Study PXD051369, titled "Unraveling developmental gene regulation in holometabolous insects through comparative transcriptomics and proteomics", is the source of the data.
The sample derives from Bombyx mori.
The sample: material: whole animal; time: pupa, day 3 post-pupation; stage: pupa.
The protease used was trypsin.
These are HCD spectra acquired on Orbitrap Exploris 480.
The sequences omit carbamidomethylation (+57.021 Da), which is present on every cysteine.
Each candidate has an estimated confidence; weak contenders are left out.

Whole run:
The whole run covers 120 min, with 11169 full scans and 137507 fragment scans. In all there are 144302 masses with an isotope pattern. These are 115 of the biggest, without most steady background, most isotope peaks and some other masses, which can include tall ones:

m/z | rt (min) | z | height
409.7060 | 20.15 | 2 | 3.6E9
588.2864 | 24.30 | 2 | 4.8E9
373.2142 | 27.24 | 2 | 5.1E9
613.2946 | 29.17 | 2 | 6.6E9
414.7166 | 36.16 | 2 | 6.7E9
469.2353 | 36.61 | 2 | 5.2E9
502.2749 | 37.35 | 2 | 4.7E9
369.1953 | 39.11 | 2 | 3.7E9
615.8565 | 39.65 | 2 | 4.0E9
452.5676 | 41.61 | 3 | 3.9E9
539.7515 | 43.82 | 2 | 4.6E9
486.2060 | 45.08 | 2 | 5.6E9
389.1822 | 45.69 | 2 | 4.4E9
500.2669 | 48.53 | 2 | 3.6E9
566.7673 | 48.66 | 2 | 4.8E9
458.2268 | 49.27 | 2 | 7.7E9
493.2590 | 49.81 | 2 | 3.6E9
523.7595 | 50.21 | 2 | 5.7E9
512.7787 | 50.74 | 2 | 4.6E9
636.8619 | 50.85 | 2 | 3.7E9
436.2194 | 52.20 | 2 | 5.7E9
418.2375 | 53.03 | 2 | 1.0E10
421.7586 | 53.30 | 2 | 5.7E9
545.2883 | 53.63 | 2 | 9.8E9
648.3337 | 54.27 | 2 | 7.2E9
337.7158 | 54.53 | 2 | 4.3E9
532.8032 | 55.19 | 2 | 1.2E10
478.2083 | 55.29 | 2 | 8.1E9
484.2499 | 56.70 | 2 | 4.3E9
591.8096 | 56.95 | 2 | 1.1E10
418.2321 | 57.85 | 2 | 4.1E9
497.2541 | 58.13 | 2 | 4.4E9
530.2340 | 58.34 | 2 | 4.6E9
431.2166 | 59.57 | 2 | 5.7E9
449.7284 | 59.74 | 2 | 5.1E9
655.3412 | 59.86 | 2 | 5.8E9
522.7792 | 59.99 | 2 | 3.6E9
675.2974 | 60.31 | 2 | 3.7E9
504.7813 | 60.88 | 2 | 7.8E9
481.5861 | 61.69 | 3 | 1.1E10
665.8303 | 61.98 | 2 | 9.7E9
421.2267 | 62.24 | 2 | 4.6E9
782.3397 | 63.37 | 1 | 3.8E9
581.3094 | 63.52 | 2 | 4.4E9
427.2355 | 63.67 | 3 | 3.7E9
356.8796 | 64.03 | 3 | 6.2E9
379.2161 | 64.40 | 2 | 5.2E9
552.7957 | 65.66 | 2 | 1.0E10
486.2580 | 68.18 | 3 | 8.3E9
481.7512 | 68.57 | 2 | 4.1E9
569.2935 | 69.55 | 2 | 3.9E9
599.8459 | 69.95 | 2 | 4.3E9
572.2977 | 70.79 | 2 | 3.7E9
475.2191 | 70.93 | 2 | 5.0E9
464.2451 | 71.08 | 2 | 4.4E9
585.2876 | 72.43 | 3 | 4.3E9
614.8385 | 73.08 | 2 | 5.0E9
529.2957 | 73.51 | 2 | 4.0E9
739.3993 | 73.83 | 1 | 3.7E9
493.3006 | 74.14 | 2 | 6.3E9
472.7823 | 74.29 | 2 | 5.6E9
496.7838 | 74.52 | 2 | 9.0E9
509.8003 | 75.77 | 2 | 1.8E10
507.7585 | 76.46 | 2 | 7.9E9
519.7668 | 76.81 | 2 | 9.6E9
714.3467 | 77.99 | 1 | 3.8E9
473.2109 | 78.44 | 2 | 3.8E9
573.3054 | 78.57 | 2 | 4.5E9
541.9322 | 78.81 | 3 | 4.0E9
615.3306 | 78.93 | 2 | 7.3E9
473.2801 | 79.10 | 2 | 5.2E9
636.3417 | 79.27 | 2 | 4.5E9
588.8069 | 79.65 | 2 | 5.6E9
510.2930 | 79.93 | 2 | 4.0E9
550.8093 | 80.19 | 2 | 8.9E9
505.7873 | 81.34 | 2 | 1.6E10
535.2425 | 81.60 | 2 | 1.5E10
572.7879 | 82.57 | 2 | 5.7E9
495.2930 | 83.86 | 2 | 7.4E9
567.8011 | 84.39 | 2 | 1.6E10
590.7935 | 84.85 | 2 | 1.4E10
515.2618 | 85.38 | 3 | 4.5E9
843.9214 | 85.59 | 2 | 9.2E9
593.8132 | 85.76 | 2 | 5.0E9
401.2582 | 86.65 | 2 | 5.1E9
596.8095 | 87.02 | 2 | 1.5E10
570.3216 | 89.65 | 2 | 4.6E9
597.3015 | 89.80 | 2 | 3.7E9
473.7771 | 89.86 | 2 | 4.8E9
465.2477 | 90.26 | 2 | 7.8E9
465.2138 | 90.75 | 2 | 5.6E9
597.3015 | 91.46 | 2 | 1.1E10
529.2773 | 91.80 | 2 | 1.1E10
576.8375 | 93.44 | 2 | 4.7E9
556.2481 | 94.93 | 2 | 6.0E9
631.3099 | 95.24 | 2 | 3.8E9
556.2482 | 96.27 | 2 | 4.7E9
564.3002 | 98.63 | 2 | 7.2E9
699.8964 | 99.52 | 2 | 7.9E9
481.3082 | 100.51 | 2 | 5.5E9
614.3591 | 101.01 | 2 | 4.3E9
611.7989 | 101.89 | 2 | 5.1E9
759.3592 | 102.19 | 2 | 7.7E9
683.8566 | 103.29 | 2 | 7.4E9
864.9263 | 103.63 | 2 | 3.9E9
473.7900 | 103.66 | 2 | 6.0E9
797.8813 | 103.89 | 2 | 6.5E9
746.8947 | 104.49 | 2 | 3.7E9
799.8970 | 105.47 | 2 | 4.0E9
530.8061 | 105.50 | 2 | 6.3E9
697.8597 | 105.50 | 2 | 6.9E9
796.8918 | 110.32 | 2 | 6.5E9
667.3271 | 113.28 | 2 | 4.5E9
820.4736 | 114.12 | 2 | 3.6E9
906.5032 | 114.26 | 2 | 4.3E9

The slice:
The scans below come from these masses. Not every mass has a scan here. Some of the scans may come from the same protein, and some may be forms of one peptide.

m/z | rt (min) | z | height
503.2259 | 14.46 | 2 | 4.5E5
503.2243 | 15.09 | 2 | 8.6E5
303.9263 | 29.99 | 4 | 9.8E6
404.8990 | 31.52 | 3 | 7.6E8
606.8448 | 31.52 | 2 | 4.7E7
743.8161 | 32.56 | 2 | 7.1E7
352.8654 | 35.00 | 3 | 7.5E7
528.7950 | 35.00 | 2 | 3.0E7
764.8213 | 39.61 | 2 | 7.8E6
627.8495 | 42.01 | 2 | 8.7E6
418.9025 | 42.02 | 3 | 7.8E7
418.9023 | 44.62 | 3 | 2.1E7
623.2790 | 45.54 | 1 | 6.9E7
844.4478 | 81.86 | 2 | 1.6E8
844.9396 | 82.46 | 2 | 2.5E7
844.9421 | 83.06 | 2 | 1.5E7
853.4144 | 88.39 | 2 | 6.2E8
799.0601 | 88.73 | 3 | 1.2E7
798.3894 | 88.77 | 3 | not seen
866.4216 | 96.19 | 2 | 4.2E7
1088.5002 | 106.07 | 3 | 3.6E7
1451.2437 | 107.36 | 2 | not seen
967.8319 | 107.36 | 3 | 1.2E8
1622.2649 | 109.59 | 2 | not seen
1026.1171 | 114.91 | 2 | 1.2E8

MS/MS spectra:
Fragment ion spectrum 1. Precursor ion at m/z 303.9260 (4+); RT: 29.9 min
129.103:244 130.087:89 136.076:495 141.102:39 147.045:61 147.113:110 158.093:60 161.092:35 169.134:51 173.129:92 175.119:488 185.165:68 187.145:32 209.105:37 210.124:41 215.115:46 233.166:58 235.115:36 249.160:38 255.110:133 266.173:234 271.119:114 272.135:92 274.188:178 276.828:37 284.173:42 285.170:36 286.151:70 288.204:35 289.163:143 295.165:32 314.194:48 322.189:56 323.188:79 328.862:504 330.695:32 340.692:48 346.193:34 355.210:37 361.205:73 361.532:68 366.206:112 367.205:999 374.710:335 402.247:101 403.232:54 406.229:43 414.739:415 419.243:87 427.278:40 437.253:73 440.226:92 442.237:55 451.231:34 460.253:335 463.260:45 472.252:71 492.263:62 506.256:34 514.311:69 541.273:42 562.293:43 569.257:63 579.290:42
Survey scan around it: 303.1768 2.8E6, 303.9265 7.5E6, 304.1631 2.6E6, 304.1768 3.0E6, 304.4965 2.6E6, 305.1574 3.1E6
Suggested sequence: unassigned

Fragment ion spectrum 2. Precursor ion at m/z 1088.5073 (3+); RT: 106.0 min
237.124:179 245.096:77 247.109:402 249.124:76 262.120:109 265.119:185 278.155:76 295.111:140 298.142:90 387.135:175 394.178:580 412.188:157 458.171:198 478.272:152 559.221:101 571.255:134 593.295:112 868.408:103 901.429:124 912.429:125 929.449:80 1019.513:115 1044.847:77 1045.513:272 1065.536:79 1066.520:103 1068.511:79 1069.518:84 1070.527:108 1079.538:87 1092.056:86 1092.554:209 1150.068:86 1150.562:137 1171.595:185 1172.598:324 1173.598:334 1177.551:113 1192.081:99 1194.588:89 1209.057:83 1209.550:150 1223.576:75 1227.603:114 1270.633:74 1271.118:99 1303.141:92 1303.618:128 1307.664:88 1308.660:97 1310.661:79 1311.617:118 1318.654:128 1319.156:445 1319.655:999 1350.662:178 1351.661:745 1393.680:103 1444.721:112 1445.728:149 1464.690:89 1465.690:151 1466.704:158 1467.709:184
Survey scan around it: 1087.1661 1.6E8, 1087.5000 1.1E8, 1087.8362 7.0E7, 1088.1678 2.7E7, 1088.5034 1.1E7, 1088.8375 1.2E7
Suggested sequence: FETPM[Oxidation]FVGGVDDSTVVVNPN[Deamidated]AGVSGGFSGCIK selected as M+2
Confidence in the match: doubtful, 35%
Not ruled out: FETPM[Oxidation]FVGGVDDSTVVVN[Deamidated]PNAGVSGGFSGCIK selected as M+2 (doubtful, 20%)
Assigned peaks, assuming the first: 1467.709: y15+ M+2, 1466.704: y15+ M+1, 1465.690: y15+, 912.429: y9+, 1311.617: y27-H2O++, 1070.527: y11+ M+2, 868.408: b7+, 1069.518: y11+ M+1, 1068.511: y11+, 249.124: a2+

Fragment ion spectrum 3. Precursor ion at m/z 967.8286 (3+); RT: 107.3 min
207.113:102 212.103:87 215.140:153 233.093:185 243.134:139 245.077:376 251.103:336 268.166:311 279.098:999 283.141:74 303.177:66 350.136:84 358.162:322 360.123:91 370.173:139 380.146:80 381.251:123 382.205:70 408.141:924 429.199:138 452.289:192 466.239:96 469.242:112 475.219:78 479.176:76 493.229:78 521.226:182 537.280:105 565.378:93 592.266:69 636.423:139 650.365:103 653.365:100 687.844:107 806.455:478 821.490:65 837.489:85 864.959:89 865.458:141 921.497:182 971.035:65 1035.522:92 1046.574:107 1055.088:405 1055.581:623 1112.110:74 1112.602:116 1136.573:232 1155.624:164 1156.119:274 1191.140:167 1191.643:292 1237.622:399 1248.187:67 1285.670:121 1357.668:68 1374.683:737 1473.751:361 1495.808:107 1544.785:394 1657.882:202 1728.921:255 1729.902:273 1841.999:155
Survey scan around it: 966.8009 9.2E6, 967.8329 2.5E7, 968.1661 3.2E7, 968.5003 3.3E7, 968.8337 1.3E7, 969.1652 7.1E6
Suggested sequence: YDELASNPAVIALAVHTTNDGVLAYQR
Confidence in the match: confident, 99%
Assigned peaks: 279.098: b2+, 408.141: b3+, 1374.683: y12+, 1055.581: y20++ M+1, 806.455: y7+, 1055.088: y20++, 1237.622: y11+, 1544.785: y14+, 245.077: int(DE), 1473.751: y13+, 251.103: a2+, 358.162: int(DEL), 268.166: int(PAV), 1191.643: y23++ M+1, 1156.119: y22++ M+1, 1728.921: y16+, 1136.573: y10+, 1657.882: y15+, 452.289: int(PAVIA), 521.226: b4+, 1191.140: y23++, 1155.624: y22++, 1841.999: y17+, 215.140: int(EL-CO), 865.458: y16++ M+1, 370.173: int(ASNP), 243.134: int(EL), 429.199: int(DELA), 381.251: int(PAVI), 1112.602: y21++ M+1, 1046.574: y20-NH3++, 687.844: y12++, 537.280: y4+, 650.365: y5+, 466.239: y3+, 1035.522: y9+, 864.959: y16++, 212.103: int(NP), 380.146: a3+, 493.229: a4+, 283.141: int(NPA), 1112.110: y21++, 592.266: b5+, 1357.668: y12-NH3+, 303.177: y2+, 971.035: y18++

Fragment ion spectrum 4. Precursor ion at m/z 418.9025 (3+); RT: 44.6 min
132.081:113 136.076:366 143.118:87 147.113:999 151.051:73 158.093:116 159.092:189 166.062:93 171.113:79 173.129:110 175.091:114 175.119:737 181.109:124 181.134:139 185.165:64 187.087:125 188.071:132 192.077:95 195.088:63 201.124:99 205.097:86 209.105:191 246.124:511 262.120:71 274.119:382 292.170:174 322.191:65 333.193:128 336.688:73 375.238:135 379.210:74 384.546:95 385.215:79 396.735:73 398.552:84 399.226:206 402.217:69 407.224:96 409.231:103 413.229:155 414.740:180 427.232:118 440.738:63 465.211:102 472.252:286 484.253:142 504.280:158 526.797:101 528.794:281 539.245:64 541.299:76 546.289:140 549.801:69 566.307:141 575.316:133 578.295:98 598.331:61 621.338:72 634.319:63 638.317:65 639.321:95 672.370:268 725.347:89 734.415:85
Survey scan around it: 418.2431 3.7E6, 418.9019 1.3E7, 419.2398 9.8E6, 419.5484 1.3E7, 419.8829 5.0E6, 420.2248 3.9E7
Suggested sequence: [Acetyl]-RLDRPAESLR
Confidence in the match: fairly confident, 85%
Assigned peaks: 175.119: y1+, 472.252: y8++, 528.794: y9++, 672.370: y6+, 414.740: y7++, 292.170: b4++, 504.280: y4+, 413.229: parent-NH3+++, 484.253: b8++, 566.307: b4-NH3+, 375.238: y3+, 575.316: y5+, 427.232: b3+, 158.093: y1-NH3+, 336.688: y6++, 440.738: b7++

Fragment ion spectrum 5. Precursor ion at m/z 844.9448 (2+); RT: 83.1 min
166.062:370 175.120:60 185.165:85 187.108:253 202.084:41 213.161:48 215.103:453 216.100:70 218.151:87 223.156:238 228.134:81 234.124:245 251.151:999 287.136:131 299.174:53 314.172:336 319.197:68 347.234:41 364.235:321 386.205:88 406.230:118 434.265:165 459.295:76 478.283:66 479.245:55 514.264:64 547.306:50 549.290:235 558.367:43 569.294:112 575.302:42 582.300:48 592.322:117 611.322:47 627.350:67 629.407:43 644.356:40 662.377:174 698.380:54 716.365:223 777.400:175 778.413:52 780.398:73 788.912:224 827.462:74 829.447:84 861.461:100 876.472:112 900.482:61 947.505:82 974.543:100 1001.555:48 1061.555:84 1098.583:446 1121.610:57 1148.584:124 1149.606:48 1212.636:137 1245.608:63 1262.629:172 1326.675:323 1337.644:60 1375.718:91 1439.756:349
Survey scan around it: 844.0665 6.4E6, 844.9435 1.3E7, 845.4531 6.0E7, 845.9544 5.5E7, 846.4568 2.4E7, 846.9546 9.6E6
Suggested sequence: DVVLNSNAVDIN[Deamidated]SSIK
Confidence in the match: fairly confident, 90%
Assigned peaks: 215.103: b2+, 314.172: b3+, 187.108: a2+, 549.290: y5+, 777.400: y7+, 662.377: y6+, 1262.629: y12+, 434.265: y4+, 1148.584: y11+, 876.472: y8+, 1375.718: y13+, 1061.555: y10+, 947.505: y9+, 1245.608: y12-NH3+, 778.413: y15-H2O++, 347.234: y3+, 644.356: y6-H2O+

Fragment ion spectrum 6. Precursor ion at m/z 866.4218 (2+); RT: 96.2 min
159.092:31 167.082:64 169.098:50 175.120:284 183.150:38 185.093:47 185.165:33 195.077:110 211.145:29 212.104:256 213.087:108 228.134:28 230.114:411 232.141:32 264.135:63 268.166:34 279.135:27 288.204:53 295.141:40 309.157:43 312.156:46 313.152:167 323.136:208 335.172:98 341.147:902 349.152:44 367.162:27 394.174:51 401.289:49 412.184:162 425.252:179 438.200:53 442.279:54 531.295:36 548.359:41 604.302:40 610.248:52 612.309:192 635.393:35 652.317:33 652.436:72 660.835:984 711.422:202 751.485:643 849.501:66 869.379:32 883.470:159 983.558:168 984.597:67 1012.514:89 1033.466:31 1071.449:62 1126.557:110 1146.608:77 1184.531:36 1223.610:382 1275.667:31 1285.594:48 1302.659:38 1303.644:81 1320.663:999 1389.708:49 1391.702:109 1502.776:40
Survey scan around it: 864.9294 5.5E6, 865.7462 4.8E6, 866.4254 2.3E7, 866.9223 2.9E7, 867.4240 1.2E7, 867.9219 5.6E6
Suggested sequence: [Delta:H(2)C(2)]-EGQAPPNEGDYFLLR
Confidence in the match: leaning, 80%
Assigned peaks: 1320.663: y11+, 660.835: y11++, 341.147: b3+, 1223.610: y10+, 175.120: y1+, 212.104: int(PN), 323.136: b3-H2O+, 711.422: y5+, 612.309: y10++, 313.152: a3+, 412.184: b4+, 883.470: y7+, 195.077: b2-H2O+, 1126.557: y9+, 1391.702: y12+, 213.087: b2+, 1012.514: y8+, 1303.644: y11-NH3+, 438.200: int(PPNE), 288.204: y2+, 610.248: int(PPNEGD), 394.174: b4-H2O+, 169.098: int(AP), 401.289: y3+, 185.093: a2+, 309.157: int(PPN), 548.359: y4+, 1302.659: y11-H2O+, 652.317: y11-NH3++

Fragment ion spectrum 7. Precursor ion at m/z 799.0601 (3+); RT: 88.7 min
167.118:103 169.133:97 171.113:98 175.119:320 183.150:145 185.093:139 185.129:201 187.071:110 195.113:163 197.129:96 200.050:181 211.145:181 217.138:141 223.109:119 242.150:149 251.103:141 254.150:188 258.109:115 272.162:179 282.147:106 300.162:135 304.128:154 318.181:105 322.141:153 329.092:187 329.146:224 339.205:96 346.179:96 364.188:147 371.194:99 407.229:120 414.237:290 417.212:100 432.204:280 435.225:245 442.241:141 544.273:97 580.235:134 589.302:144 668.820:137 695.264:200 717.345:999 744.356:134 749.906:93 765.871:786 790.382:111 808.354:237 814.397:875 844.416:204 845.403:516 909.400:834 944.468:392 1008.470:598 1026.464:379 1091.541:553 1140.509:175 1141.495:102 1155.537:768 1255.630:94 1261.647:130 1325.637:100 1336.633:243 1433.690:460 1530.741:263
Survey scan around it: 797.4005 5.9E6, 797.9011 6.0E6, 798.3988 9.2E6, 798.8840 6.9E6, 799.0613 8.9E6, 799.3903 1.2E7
Suggested sequence: IASYLMSPPPPVNPCSLHPCR selected as M+2
Confidence in the match: confident, 99%
Assigned peaks: 717.345: y12++, 814.397: y14++, 765.871: y13++, 1433.690: y12+, 1026.464: y8+, 175.119: y1+, 432.204: y3+, 1530.741: y13+, 435.225: b4+, 1336.633: y11+, 185.129: b2+, 254.150: b3-H2O+, 272.162: b3+, 1140.509: y9+, 195.113: int(PP), 304.128: int(ASY-H2O), 322.141: int(ASY), 364.188: int(SYL), 251.103: int(SY), 185.093: int(SP), 668.820: y11++, 407.229: a4+, 223.109: int(SY-CO), 282.147: int(SPP), 167.118: b2-H2O+, 417.212: b4-H2O+, 169.133: int(PV-CO), 197.129: int(PV), 346.179: int(SYL-H2O)

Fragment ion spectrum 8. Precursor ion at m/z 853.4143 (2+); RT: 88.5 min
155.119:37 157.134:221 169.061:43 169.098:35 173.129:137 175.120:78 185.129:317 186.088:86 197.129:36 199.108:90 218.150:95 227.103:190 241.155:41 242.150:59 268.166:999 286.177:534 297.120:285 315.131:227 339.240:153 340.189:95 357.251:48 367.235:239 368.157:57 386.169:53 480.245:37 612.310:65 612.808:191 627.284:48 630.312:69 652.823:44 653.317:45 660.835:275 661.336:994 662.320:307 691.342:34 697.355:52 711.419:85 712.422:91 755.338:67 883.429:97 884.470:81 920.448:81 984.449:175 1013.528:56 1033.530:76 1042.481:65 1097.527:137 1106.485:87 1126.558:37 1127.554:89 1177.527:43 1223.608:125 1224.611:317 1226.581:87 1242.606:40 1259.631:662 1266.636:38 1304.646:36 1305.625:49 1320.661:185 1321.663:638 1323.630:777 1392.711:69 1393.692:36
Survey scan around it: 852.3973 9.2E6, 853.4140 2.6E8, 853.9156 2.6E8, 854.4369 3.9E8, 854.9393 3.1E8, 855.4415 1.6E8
Suggested sequence: EGQAPPNEGDYFLLR
Confidence in the match: fairly confident, 90%
Assigned peaks: 297.120: b3-H2O+, 660.835: y11++, 315.131: b3+, 1320.661: y11+, 1223.608: y10+, 711.419: y5+, 175.120: y1+, 612.310: y10++, 368.157: b4-H2O+, 386.169: b4+, 169.061: b2-H2O+, 1126.558: y9+

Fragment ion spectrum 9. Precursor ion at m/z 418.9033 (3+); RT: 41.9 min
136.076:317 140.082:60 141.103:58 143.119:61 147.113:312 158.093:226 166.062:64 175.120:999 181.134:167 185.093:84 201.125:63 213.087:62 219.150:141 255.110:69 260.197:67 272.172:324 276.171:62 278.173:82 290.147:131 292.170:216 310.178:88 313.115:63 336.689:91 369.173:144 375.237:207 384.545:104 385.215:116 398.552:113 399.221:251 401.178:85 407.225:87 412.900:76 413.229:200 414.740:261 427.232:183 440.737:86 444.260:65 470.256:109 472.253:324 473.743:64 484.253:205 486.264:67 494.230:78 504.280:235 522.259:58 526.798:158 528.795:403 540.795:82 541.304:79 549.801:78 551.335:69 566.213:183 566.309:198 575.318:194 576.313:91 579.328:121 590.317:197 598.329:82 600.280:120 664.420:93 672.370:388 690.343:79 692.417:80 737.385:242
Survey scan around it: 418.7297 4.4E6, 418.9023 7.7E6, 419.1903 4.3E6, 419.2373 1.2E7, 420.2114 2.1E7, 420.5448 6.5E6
The same precursor as scan 4, but 3 min earlier. Shared peaks include scan 4's y3+, y4+, y5+, y6+, y6++, y7++, y8++ and y9++.
Suggested sequence: [Acetyl]-RLDRPAESLR
Confidence in the match: fairly confident, 90%
Assigned peaks: 175.120: y1+, 528.795: y9++, 672.370: y6+, 472.253: y8++, 414.740: y7++, 504.280: y4+, 158.093: y1-NH3+, 292.170: b4++, 375.237: y3+, 484.253: b8++, 413.229: parent-NH3+++, 566.309: b4-NH3+, 575.318: y5+, 427.232: b3+, 336.689: y6++, 440.737: b7++, 540.795: b9++, 412.900: parent-H2O+++, 486.264: y4-H2O+, 201.125: int(SL)

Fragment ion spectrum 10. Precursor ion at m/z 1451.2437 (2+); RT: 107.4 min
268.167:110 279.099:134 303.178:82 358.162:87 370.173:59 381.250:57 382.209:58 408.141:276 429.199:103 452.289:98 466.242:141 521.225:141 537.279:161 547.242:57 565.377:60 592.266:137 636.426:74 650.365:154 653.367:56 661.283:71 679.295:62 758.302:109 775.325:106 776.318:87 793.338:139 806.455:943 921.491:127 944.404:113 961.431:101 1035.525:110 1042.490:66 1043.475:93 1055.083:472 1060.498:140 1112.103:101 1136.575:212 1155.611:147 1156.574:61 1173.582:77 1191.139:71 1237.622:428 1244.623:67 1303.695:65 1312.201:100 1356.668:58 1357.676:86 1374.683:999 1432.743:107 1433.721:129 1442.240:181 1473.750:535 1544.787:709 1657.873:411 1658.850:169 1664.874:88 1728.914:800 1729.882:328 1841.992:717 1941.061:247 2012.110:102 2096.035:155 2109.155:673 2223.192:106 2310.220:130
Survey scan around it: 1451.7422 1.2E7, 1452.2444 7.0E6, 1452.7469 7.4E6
Same neutral mass as scan 3, in a different charge state and at about the same time. The peaks in common include that scan's y14+, y15+, y16+, y17+, y20++, y21++, y22++ and y23++.
Suggested sequence: YDELASNPAVIALAVHTTNDGVLAYQR
Confidence in the match: confident, 99%
Assigned peaks: 1374.683: y12+, 806.455: y7+, 1728.914: y16+, 1841.992: y17+, 1544.787: y14+, 2109.155: y20+, 1473.750: y13+, 1055.083: y20++, 1237.622: y11+, 1657.873: y15+, 408.141: b3+, 1941.061: y18+, 1136.575: y10+, 1442.240: parent-H2O++, 537.279: y4+, 2096.035: b20+, 650.365: y5+, 1155.611: y22++, 466.242: y3+, 521.225: b4+, 1060.498: b10+, 793.338: b7+, 592.266: b5+, 279.099: b2+, 2310.220: y22+, 944.404: b9-NH3+, 1035.525: y9+, 268.167: int(PAV), 775.325: b7-H2O+, 2223.192: y21+, 429.199: int(DELA), 2012.110: y19+, 1112.103: y21++, 961.431: b9+, 1312.201: y25++, 452.289: int(PAVIA), 1043.475: b10-NH3+, 1664.874: b16+, 358.162: int(DEL), 776.318: b7-NH3+, 1357.676: y12-H2O+ M+1, 303.178: y2+, 1173.582: b11+, 1191.139: y23++, 661.283: b6-H2O+, 1244.623: b12+, 1042.490: b10-H2O+, 1303.695: y25-NH3++, 679.295: b6+, 565.377: int(PAVIAL), 370.173: int(ASNP), 382.209: int(NPAV), 1356.668: y12-H2O+, 381.250: int(PAVI)

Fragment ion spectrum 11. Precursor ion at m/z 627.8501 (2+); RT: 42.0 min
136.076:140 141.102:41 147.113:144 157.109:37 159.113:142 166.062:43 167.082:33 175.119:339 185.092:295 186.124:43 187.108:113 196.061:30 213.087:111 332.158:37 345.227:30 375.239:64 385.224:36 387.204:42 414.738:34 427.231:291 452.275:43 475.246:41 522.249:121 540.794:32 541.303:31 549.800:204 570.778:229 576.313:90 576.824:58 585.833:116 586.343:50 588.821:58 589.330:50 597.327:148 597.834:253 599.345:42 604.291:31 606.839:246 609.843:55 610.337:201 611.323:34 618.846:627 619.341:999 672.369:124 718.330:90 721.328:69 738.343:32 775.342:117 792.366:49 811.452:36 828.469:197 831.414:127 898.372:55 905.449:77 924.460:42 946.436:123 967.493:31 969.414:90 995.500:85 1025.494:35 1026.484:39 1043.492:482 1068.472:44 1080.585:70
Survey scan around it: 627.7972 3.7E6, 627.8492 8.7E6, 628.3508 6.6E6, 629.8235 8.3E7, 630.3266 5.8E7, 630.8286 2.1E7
Suggested sequence: [Acetyl]-RLDRPAESLR
Confidence in the match: tentative, 40%
Assigned peaks: 619.341: parent-NH3++, 618.846: parent-H2O++, 175.119: y1+, 427.231: b3+, 828.469: y7+, 672.369: y6+, 1080.585: b9+, 375.239: y3+, 475.246: b8-H2O++, 157.109: y1-H2O+, 414.738: y7++, 540.794: b9++, 967.493: b8+

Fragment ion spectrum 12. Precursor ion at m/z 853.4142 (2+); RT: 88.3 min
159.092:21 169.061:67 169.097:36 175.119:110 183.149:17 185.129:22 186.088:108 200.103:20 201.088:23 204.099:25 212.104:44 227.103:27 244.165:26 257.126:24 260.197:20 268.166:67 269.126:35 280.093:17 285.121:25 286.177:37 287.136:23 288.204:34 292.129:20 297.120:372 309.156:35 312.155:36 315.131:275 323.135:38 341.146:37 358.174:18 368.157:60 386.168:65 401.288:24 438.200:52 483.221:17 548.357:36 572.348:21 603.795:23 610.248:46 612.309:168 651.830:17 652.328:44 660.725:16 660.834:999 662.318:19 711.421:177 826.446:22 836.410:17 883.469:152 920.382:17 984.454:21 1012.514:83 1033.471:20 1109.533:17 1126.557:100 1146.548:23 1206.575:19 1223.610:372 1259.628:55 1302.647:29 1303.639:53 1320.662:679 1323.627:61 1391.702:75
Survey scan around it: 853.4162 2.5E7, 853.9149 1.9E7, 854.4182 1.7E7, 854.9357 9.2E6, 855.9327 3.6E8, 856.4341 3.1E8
The same precursor as scan 8 and at about the same time. The peaks in common include scan 8's b4+, y1+, y5+, y9+, y10+, y10++, y11+ and y11++.
Suggested sequence: EGQAPPNEGDYFLLR
Confidence in the match: confident, 99%
Assigned peaks: 660.834: y11++, 1320.662: y11+, 1223.610: y10+, 297.120: b3-H2O+, 315.131: b3+, 711.421: y5+, 612.309: y10++, 883.469: y7+, 175.119: y1+, 186.088: int(GQ), 1126.557: y9+, 1012.514: y8+, 1391.702: y12+, 169.061: b2-H2O+, 386.168: b4+, 368.157: b4-H2O+, 1303.639: y11-NH3+, 438.200: int(PPNE), 610.248: int(PPNEGD), 212.104: int(PN), 652.328: y11-NH3++, 323.135: int(PNE-H2O), 341.146: int(PNE), 548.357: y4+, 169.097: int(AP), 309.156: int(PPN), 288.204: y2+, 1302.647: y11-H2O+, 401.288: y3+, 257.126: int(GQA), 603.795: y10-NH3++, 287.136: a3+, 826.446: y6+, 200.103: int(QA), 1206.575: y10-NH3+, 358.174: a4+, 651.830: y11-H2O++, 1109.533: y9-NH3+, 483.221: b5+

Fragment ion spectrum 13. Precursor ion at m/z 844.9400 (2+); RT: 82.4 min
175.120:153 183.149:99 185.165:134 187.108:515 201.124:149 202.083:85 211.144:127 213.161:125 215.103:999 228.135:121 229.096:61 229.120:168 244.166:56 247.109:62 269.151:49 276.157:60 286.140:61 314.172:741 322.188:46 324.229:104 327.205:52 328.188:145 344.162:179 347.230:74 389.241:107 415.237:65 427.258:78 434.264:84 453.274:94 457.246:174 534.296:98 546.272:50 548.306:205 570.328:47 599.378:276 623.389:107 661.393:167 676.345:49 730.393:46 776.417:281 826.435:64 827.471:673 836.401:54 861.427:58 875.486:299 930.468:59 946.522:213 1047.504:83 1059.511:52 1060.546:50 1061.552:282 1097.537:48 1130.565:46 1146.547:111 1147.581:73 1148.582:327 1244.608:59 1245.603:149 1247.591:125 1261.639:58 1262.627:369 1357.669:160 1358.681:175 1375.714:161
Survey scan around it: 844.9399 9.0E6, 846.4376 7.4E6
Same precursor as scan 5. A modification may sit on another residue here, which would move the fragments between the two sites. Shared peaks include scan 5's b2+, b3+, y3+, y4+, y10+, y11+, y12+ and y13+.
Suggested sequence: DVVLNSN[Deamidated]AVDINSSIK
Confidence in the match: confident, 99%
Assigned peaks: 215.103: b2+, 314.172: b3+, 187.108: a2+, 1262.627: y12+, 1148.582: y11+, 875.486: y8+, 1061.552: y10+, 776.417: y7+, 946.522: y9+, 548.306: y5+, 1358.681: y13-NH3+, 229.120: int(DI), 661.393: y6+, 1375.714: y13+, 201.124: int(SI), 1245.603: y12-NH3+, 328.188: int(VDI), 185.165: int(VL-CO), 213.161: int(VL), 228.135: int(LN), 202.083: int(NS), 434.264: y4+, 427.258: b4+, 347.230: y3+, 286.140: int(N[Deamidated]AV), 1244.608: y12-H2O+, 327.205: int(VLN), 1130.565: y11-H2O+

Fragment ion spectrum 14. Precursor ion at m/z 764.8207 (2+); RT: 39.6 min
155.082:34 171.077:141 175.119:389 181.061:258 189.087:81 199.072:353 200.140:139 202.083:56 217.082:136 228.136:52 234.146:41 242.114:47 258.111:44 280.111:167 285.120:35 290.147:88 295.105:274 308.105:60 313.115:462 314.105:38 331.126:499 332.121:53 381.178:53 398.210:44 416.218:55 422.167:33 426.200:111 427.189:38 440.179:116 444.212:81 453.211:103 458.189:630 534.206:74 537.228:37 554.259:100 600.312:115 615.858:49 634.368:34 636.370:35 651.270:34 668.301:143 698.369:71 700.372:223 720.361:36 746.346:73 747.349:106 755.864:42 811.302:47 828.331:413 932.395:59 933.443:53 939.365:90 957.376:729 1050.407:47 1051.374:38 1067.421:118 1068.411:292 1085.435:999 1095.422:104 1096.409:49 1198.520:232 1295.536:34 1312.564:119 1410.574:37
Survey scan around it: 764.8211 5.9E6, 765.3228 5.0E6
Suggested sequence: [Acetyl]-SSNIQECNTYDR
Confidence in the match: leaning, 80%
Assigned peaks: 1085.435: y8+, 957.376: y7+, 331.126: b3+, 313.115: b3-H2O+, 828.331: y6+, 175.119: y1+, 199.072: b2-H2O+, 1068.411: y8-NH3+, 1198.520: y9+, 668.301: y5+, 200.140: int(NI-CO), 217.082: b2+, 1312.564: y10+, 1067.421: y8-H2O+, 426.200: b4-H2O+, 453.211: y3+, 554.259: y4+, 939.365: y7-H2O+, 290.147: y2+, 189.087: a2+, 444.212: b4+, 202.083: int(SN), 416.218: a4+, 228.136: int(NI), 811.302: y6-NH3+, 258.111: int(QE), 537.228: y4-NH3+, 1295.536: y10-NH3+, 651.270: y5-NH3+

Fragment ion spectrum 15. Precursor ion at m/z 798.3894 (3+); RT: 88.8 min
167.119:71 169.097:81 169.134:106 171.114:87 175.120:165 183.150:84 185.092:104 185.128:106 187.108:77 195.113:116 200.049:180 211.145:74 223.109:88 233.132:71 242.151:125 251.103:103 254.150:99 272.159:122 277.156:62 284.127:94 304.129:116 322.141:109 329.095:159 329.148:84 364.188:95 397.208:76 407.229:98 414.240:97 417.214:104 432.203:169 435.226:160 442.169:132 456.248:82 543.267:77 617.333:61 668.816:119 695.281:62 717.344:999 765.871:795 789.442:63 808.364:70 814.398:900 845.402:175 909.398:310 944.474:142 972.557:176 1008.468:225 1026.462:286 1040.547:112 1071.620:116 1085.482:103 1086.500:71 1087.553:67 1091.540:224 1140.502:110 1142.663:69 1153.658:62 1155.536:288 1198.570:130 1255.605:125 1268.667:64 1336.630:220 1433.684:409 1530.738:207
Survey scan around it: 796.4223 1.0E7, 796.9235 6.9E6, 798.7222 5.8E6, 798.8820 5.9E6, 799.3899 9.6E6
Suggested sequence: IASYLMSPPPPVNPCSLHPCR
Confidence in the match: confident, 99%
Assigned peaks: 717.344: y12++, 814.398: y14++, 765.871: y13++, 1433.684: y12+, 1026.462: y8+, 1336.630: y11+, 1530.738: y13+, 432.203: y3+, 175.120: y1+, 435.226: b4+, 272.159: b3+, 668.816: y11++, 304.129: int(ASY-H2O), 195.113: int(PP), 1140.502: y9+, 322.141: int(ASY), 185.128: b2+, 417.214: b4-H2O+, 185.092: int(SP), 251.103: int(SY), 254.150: b3-H2O+, 407.229: a4+, 364.188: int(SYL), 223.109: int(SY-CO), 167.119: b2-H2O+, 277.156: int(YL)
Looks chimeric with: AAEGLFVTIDEM[Oxidation]ER [z=2] - 329.148: b4+, 909.398: y7+, 1008.468: y8+, 1155.536: y9+

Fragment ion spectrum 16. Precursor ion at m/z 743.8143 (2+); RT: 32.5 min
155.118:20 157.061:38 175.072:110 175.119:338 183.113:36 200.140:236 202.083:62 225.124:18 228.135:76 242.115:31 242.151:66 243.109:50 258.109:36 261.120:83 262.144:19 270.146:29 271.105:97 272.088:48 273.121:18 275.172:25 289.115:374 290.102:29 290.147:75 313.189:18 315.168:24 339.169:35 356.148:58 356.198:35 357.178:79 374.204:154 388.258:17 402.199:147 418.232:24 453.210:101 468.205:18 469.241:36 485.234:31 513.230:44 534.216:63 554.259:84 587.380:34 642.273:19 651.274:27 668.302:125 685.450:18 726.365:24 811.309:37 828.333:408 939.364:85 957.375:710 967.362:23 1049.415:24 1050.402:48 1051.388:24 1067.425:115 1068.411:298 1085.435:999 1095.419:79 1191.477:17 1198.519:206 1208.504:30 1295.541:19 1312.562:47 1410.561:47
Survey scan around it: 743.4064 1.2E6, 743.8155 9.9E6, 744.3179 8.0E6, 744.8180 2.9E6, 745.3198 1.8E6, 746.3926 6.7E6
Suggested sequence: SSNIQECNTYDR
Confidence in the match: confident, 99%
Assigned peaks: 1085.435: y8+, 957.375: y7+, 828.333: y6+, 289.115: b3+, 175.119: y1+, 1068.411: y8-NH3+, 200.140: int(NI-CO), 1198.519: y9+, 374.204: a4+, 402.199: b4+, 668.302: y5+, 1067.425: y8-H2O+, 175.072: b2+, 453.210: y3+, 271.105: b3-H2O+, 939.364: y7-H2O+, 554.259: y4+, 261.120: a3+, 228.135: int(NI), 290.147: y2+, 242.151: int(IQ), 534.216: y8-H2O++, 202.083: int(SN), 272.088: b3-NH3+, 1312.562: y10+, 513.230: b5-NH3+, 157.061: b2-H2O+, 811.309: y6-NH3+, 258.109: int(QE), 485.234: int(NIQE), 651.274: y5-NH3+, 315.168: int(SNI), 1295.541: y10-NH3+, 642.273: b6-NH3+, 273.121: y2-NH3+

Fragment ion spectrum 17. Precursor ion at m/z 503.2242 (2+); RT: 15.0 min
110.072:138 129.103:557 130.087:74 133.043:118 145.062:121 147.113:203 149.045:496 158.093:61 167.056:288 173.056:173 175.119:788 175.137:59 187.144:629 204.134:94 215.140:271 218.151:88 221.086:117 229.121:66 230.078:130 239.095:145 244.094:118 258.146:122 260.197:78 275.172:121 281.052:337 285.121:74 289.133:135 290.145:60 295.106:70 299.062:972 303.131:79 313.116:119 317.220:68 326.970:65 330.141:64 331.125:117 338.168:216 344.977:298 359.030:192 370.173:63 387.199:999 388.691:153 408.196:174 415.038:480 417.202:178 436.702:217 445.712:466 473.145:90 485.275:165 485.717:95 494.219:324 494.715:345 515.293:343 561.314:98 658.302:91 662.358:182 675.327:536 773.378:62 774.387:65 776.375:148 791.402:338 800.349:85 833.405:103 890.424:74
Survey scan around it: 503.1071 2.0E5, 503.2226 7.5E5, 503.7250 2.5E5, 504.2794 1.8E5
Suggested sequence: N[Deamidated]GGTCKPDR
Confidence in the match: confident, 99%
Assigned peaks: 387.199: y3+, 175.119: y1+, 675.327: y5+, 445.712: y8++, 494.715: parent-NH3++, 515.293: y4+, 494.219: parent-H2O++, 436.702: y8-H2O++, 338.168: y5++, 417.202: y7++, 408.196: y7-H2O++, 173.056: b2+, 388.691: y6++, 776.375: y6+, 289.133: int(CK), 230.078: b3+, 145.062: a2+, 313.116: b4-H2O+, 133.043: immonium C(cam), 331.125: b4+, 833.405: y7+, 658.302: y5-NH3+, 473.145: b5-H2O+, 303.131: a4+, 890.424: y8+, 370.173: y3-NH3+, 158.093: y1-NH3+, 290.145: y2+

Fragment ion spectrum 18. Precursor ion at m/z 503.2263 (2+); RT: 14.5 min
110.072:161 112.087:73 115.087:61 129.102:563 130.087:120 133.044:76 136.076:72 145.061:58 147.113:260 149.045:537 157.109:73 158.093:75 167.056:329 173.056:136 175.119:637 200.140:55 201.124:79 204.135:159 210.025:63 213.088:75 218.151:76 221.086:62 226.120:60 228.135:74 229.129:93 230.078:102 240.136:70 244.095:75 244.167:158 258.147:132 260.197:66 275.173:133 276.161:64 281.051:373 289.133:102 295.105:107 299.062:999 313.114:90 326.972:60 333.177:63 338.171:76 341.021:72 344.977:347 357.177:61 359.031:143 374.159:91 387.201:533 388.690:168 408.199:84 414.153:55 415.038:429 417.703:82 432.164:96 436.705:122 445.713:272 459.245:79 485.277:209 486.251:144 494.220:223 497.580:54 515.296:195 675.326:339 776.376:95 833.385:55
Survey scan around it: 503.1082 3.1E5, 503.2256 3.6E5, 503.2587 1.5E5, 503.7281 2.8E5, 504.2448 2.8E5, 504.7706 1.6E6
The same precursor as scan 17. Shared peaks include that scan's y1+, y3+, y4+, y5+, y5++, y6+, y6++ and y8++.
Suggested sequence: N[Deamidated]GGTCKPDR
Confidence in the match: confident, 99%
Assigned peaks: 175.119: y1+, 387.201: y3+, 675.326: y5+, 445.713: y8++, 494.220: parent-H2O++, 515.296: y4+, 388.690: y6++, 173.056: b2+, 436.705: y8-H2O++, 230.078: b3+, 776.376: y6+, 313.114: b4-H2O+, 408.199: y7-H2O++, 133.044: immonium C(cam), 338.171: y5++, 158.093: y1-NH3+, 112.087: immonium R-NH3, 157.109: y1-H2O+, 145.061: a2+

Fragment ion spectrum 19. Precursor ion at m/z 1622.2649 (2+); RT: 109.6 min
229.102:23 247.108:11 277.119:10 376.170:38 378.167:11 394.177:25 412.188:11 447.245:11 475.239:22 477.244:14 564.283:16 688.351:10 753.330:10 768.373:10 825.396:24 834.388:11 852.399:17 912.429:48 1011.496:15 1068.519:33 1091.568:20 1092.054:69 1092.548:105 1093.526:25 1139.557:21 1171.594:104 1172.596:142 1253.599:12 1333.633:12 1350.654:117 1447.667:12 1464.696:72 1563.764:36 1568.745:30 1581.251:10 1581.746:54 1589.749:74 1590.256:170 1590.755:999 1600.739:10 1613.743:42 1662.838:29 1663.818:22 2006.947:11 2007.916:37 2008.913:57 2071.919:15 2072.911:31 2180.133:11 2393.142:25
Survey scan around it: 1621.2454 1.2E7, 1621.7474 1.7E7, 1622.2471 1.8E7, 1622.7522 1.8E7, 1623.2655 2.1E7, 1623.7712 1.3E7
Suggested sequence: not identified

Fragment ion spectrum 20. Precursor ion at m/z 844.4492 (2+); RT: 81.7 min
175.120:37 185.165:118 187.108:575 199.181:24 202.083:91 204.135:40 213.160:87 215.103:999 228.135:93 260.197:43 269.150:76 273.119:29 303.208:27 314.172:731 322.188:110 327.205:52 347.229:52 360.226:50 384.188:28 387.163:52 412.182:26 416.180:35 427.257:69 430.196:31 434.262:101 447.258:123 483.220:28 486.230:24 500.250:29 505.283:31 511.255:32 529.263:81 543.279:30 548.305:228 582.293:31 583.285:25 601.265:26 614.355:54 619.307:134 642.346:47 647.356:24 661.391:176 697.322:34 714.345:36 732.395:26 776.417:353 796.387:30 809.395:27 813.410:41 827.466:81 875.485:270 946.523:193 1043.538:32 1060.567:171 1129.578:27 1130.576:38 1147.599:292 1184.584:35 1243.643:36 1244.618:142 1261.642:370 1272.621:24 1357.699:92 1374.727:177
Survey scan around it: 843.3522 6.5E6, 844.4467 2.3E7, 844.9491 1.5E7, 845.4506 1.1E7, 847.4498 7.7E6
Against scan 13, the neutral mass is about 0.98 Da lighter. Shared peaks include scan 13's b4+, y3+, y4+, y5+, y6+, y7+, y8+ and y9+. Shifted by that mass: scan 13's y10+ to 1060.567, y11+ to 1147.599, y12+ to 1261.642, y13+ to 1374.727.
Suggested sequence: DVVLNSNAVDINSSIK
Confidence in the match: confident, 99%
Assigned peaks: 215.103: b2+, 314.172: b3+, 187.108: a2+, 1261.642: y12+, 776.417: y7+, 1147.599: y11+, 875.485: y8+, 548.305: y5+, 946.523: y9+, 1374.727: y13+, 661.391: y6+, 1060.567: y10+, 1244.618: y12-NH3+, 185.165: int(VL-CO), 434.262: y4+, 228.135: int(LN), 1357.699: y13-NH3+, 202.083: int(NS), 213.160: int(VL), 427.257: b4+, 347.229: y3+, 327.205: int(VLN), 387.163: int(NSNA), 260.197: y2+, 813.410: b8+, 1130.576: y11-NH3+, 1043.538: y10-NH3+, 430.196: int(DINS), 796.387: b8-NH3+, 273.119: int(SNA), 1129.578: y11-H2O+

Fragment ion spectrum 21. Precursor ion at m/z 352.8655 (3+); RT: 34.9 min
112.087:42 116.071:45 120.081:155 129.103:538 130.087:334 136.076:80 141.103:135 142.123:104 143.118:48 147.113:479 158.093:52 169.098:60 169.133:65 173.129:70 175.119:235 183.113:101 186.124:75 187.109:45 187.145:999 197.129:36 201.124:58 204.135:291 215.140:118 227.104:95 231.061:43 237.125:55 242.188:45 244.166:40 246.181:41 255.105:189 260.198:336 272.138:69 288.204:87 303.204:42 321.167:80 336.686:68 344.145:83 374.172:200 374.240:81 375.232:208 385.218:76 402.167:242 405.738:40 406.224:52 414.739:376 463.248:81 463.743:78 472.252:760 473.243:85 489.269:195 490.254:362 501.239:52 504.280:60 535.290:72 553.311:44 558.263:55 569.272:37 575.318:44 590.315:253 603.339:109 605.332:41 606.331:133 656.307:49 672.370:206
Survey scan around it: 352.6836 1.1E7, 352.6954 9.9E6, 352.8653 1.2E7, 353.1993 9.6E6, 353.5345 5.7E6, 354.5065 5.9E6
Against scan 4, this peptide measures about 198.11 Da lighter. Shared peaks include scan 4's y1+, y3+, y4+, y5+, y6+, y6++, y7++ and y8++.
Suggested sequence: LDRPAESLR
Confidence in the match: confident, 99%
Assigned peaks: 472.252: y8++, 414.739: y7++, 175.119: y1+, 375.232: y3+, 672.370: y6+, 288.204: y2+, 463.248: y8-H2O++, 463.743: y8-NH3++, 385.218: b3+, 336.686: y6++, 504.280: y4+, 201.124: a2+, 158.093: y1-NH3+, 406.224: y7-NH3++, 575.318: y5+, 553.311: b5+, 112.087: immonium R-NH3, 405.738: y7-H2O++

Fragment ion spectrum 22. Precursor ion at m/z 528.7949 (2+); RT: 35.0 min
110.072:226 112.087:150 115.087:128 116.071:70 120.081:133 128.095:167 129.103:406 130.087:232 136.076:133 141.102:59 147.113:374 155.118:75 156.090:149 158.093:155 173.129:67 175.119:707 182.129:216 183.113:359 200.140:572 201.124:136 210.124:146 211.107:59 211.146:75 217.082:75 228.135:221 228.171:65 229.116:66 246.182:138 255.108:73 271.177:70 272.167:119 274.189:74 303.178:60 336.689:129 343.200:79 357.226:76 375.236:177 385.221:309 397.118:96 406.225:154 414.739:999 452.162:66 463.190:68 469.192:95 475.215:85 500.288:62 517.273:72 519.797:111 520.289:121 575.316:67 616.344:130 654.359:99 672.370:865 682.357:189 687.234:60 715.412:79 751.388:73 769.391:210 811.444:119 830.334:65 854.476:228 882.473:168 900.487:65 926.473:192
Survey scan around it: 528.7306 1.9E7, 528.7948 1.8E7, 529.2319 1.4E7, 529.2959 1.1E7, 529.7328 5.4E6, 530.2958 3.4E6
The same neutral mass as scan 21, in a different charge state and at about the same time. Shared peaks include that scan's b3+, y1+, y3+, y5+, y6+, y6++ and y7++.
Suggested sequence: LDRPAESLR
Confidence in the match: confident, 99%
Assigned peaks: 414.739: y7++, 672.370: y6+, 175.119: y1+, 385.221: b3+, 854.476: a8+, 769.391: b7+, 926.473: y8-NH3+, 682.357: b6+, 375.236: y3+, 882.473: b8+, 158.093: y1-NH3+, 406.225: y7-NH3++, 112.087: immonium R-NH3, 201.124: a2+, 336.689: y6++, 811.444: y7-NH3+, 654.359: y6-H2O+, 357.226: a3+, 217.082: int(ES), 271.177: y2-NH3+, 575.316: y5+, 211.107: b2-H2O+

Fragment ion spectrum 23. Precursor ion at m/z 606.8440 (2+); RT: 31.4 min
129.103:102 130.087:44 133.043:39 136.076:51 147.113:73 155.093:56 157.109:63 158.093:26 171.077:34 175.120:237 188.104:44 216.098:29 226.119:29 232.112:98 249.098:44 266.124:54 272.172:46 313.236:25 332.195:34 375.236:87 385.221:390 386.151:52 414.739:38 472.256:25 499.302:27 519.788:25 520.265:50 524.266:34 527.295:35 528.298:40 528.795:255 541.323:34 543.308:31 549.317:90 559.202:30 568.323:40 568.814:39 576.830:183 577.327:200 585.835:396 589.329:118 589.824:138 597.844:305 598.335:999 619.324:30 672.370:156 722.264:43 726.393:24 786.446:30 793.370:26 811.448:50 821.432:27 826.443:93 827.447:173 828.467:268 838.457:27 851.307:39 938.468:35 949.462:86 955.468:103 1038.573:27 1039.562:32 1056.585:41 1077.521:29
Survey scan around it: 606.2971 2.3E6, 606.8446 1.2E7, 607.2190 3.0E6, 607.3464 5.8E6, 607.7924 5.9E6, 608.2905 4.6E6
Against scan 4, this peptide measures about 42.01 Da lighter. The peaks in common include that scan's y1+, y3+, y6+, y7++, y8++ and y9++. Shifted by that mass: scan 4's b3+ to 385.221.
Suggested sequence: RLDRPAESLR
Confidence in the match: confident, 99%
Assigned peaks: 598.335: parent-NH3++, 385.221: b3+, 597.844: parent-H2O++, 828.467: y7+, 528.795: y9++, 175.120: y1+, 672.370: y6+, 375.236: y3+, 157.109: y1-H2O+, 811.448: y7-NH3+, 1056.585: y9+, 414.739: y7++, 541.323: b4+, 1039.562: y9-NH3+, 838.457: b7+, 821.432: b7-NH3+, 1038.573: b9+, 158.093: y1-NH3+, 519.788: b9++, 472.256: y8++

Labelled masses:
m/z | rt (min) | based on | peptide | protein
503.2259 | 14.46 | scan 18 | N[Deamidated]GGTCKPDR | Hemolin (A0A8R2R804)
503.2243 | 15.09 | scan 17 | N[Deamidated]GGTCKPDR | Hemolin (A0A8R2R804)
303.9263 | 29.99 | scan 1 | unknown | -
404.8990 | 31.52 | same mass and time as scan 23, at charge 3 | RLDRPAESLR | Hemolin (A0A8R2R804)
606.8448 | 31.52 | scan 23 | RLDRPAESLR | Hemolin (A0A8R2R804)
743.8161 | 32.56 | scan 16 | SSNIQECNTYDR | Hemolin (A0A8R2R804)
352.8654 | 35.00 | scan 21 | LDRPAESLR | Hemolin (A0A8R2R804)
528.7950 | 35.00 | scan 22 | LDRPAESLR | Hemolin (A0A8R2R804)
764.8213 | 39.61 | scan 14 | [Acetyl]-SSNIQECNTYDR (uncertain) | Hemolin (A0A8R2R804), if the peptide is right
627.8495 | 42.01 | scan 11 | [Acetyl]-RLDRPAESLR (only a guess) | Hemolin (A0A8R2R804), if the peptide is right
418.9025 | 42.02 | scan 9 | [Acetyl]-RLDRPAESLR | Hemolin (A0A8R2R804)
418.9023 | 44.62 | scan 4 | [Acetyl]-RLDRPAESLR | Hemolin (A0A8R2R804)
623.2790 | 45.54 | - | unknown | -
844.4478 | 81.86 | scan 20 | DVVLNSNAVDINSSIK | Hemolin (A0A8R2R804)
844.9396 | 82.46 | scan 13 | DVVLNSN[Deamidated]AVDINSSIK | Hemolin (A0A8R2R804)
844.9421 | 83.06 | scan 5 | DVVLNSNAVDIN[Deamidated]SSIK | Hemolin (A0A8R2R804)
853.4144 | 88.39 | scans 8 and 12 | EGQAPPNEGDYFLLR | Hemolin (A0A8R2R804)
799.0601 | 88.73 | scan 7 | IASYLMSPPPPVNPCSLHPCR selected as M+2 | Hemolin (A0A8R2R804)
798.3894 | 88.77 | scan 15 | IASYLMSPPPPVNPCSLHPCR | Hemolin (A0A8R2R804)
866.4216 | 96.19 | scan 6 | [Delta:H(2)C(2)]-EGQAPPNEGDYFLLR (uncertain) | Hemolin (A0A8R2R804), if the peptide is right
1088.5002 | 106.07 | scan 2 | FETPM[Oxidation]FVGGVDDSTVVVNPN[Deamidated]AGVSGGFSGCIK selected as M+2 (only a guess) | Hemolin (A0A8R2R804), if the peptide is right
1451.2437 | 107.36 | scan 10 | YDELASNPAVIALAVHTTNDGVLAYQR | Hemolin (A0A8R2R804)
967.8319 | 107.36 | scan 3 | YDELASNPAVIALAVHTTNDGVLAYQR | Hemolin (A0A8R2R804)
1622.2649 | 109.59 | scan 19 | unknown | -
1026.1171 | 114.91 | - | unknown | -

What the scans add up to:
- Scans 3, 4, 5, 7, 8, 9, 10, 12, 13, 15, 16, 17, 18, 20, 21, 22 and 23: 8 peptides of Hemolin (A0A8R2R804). These scans cover residues 3884-3893, 3926-3953, 3992-4021 and 4067-4108 of its 4228 residues. Scans 2, 6, 11 and 14 may belong here too.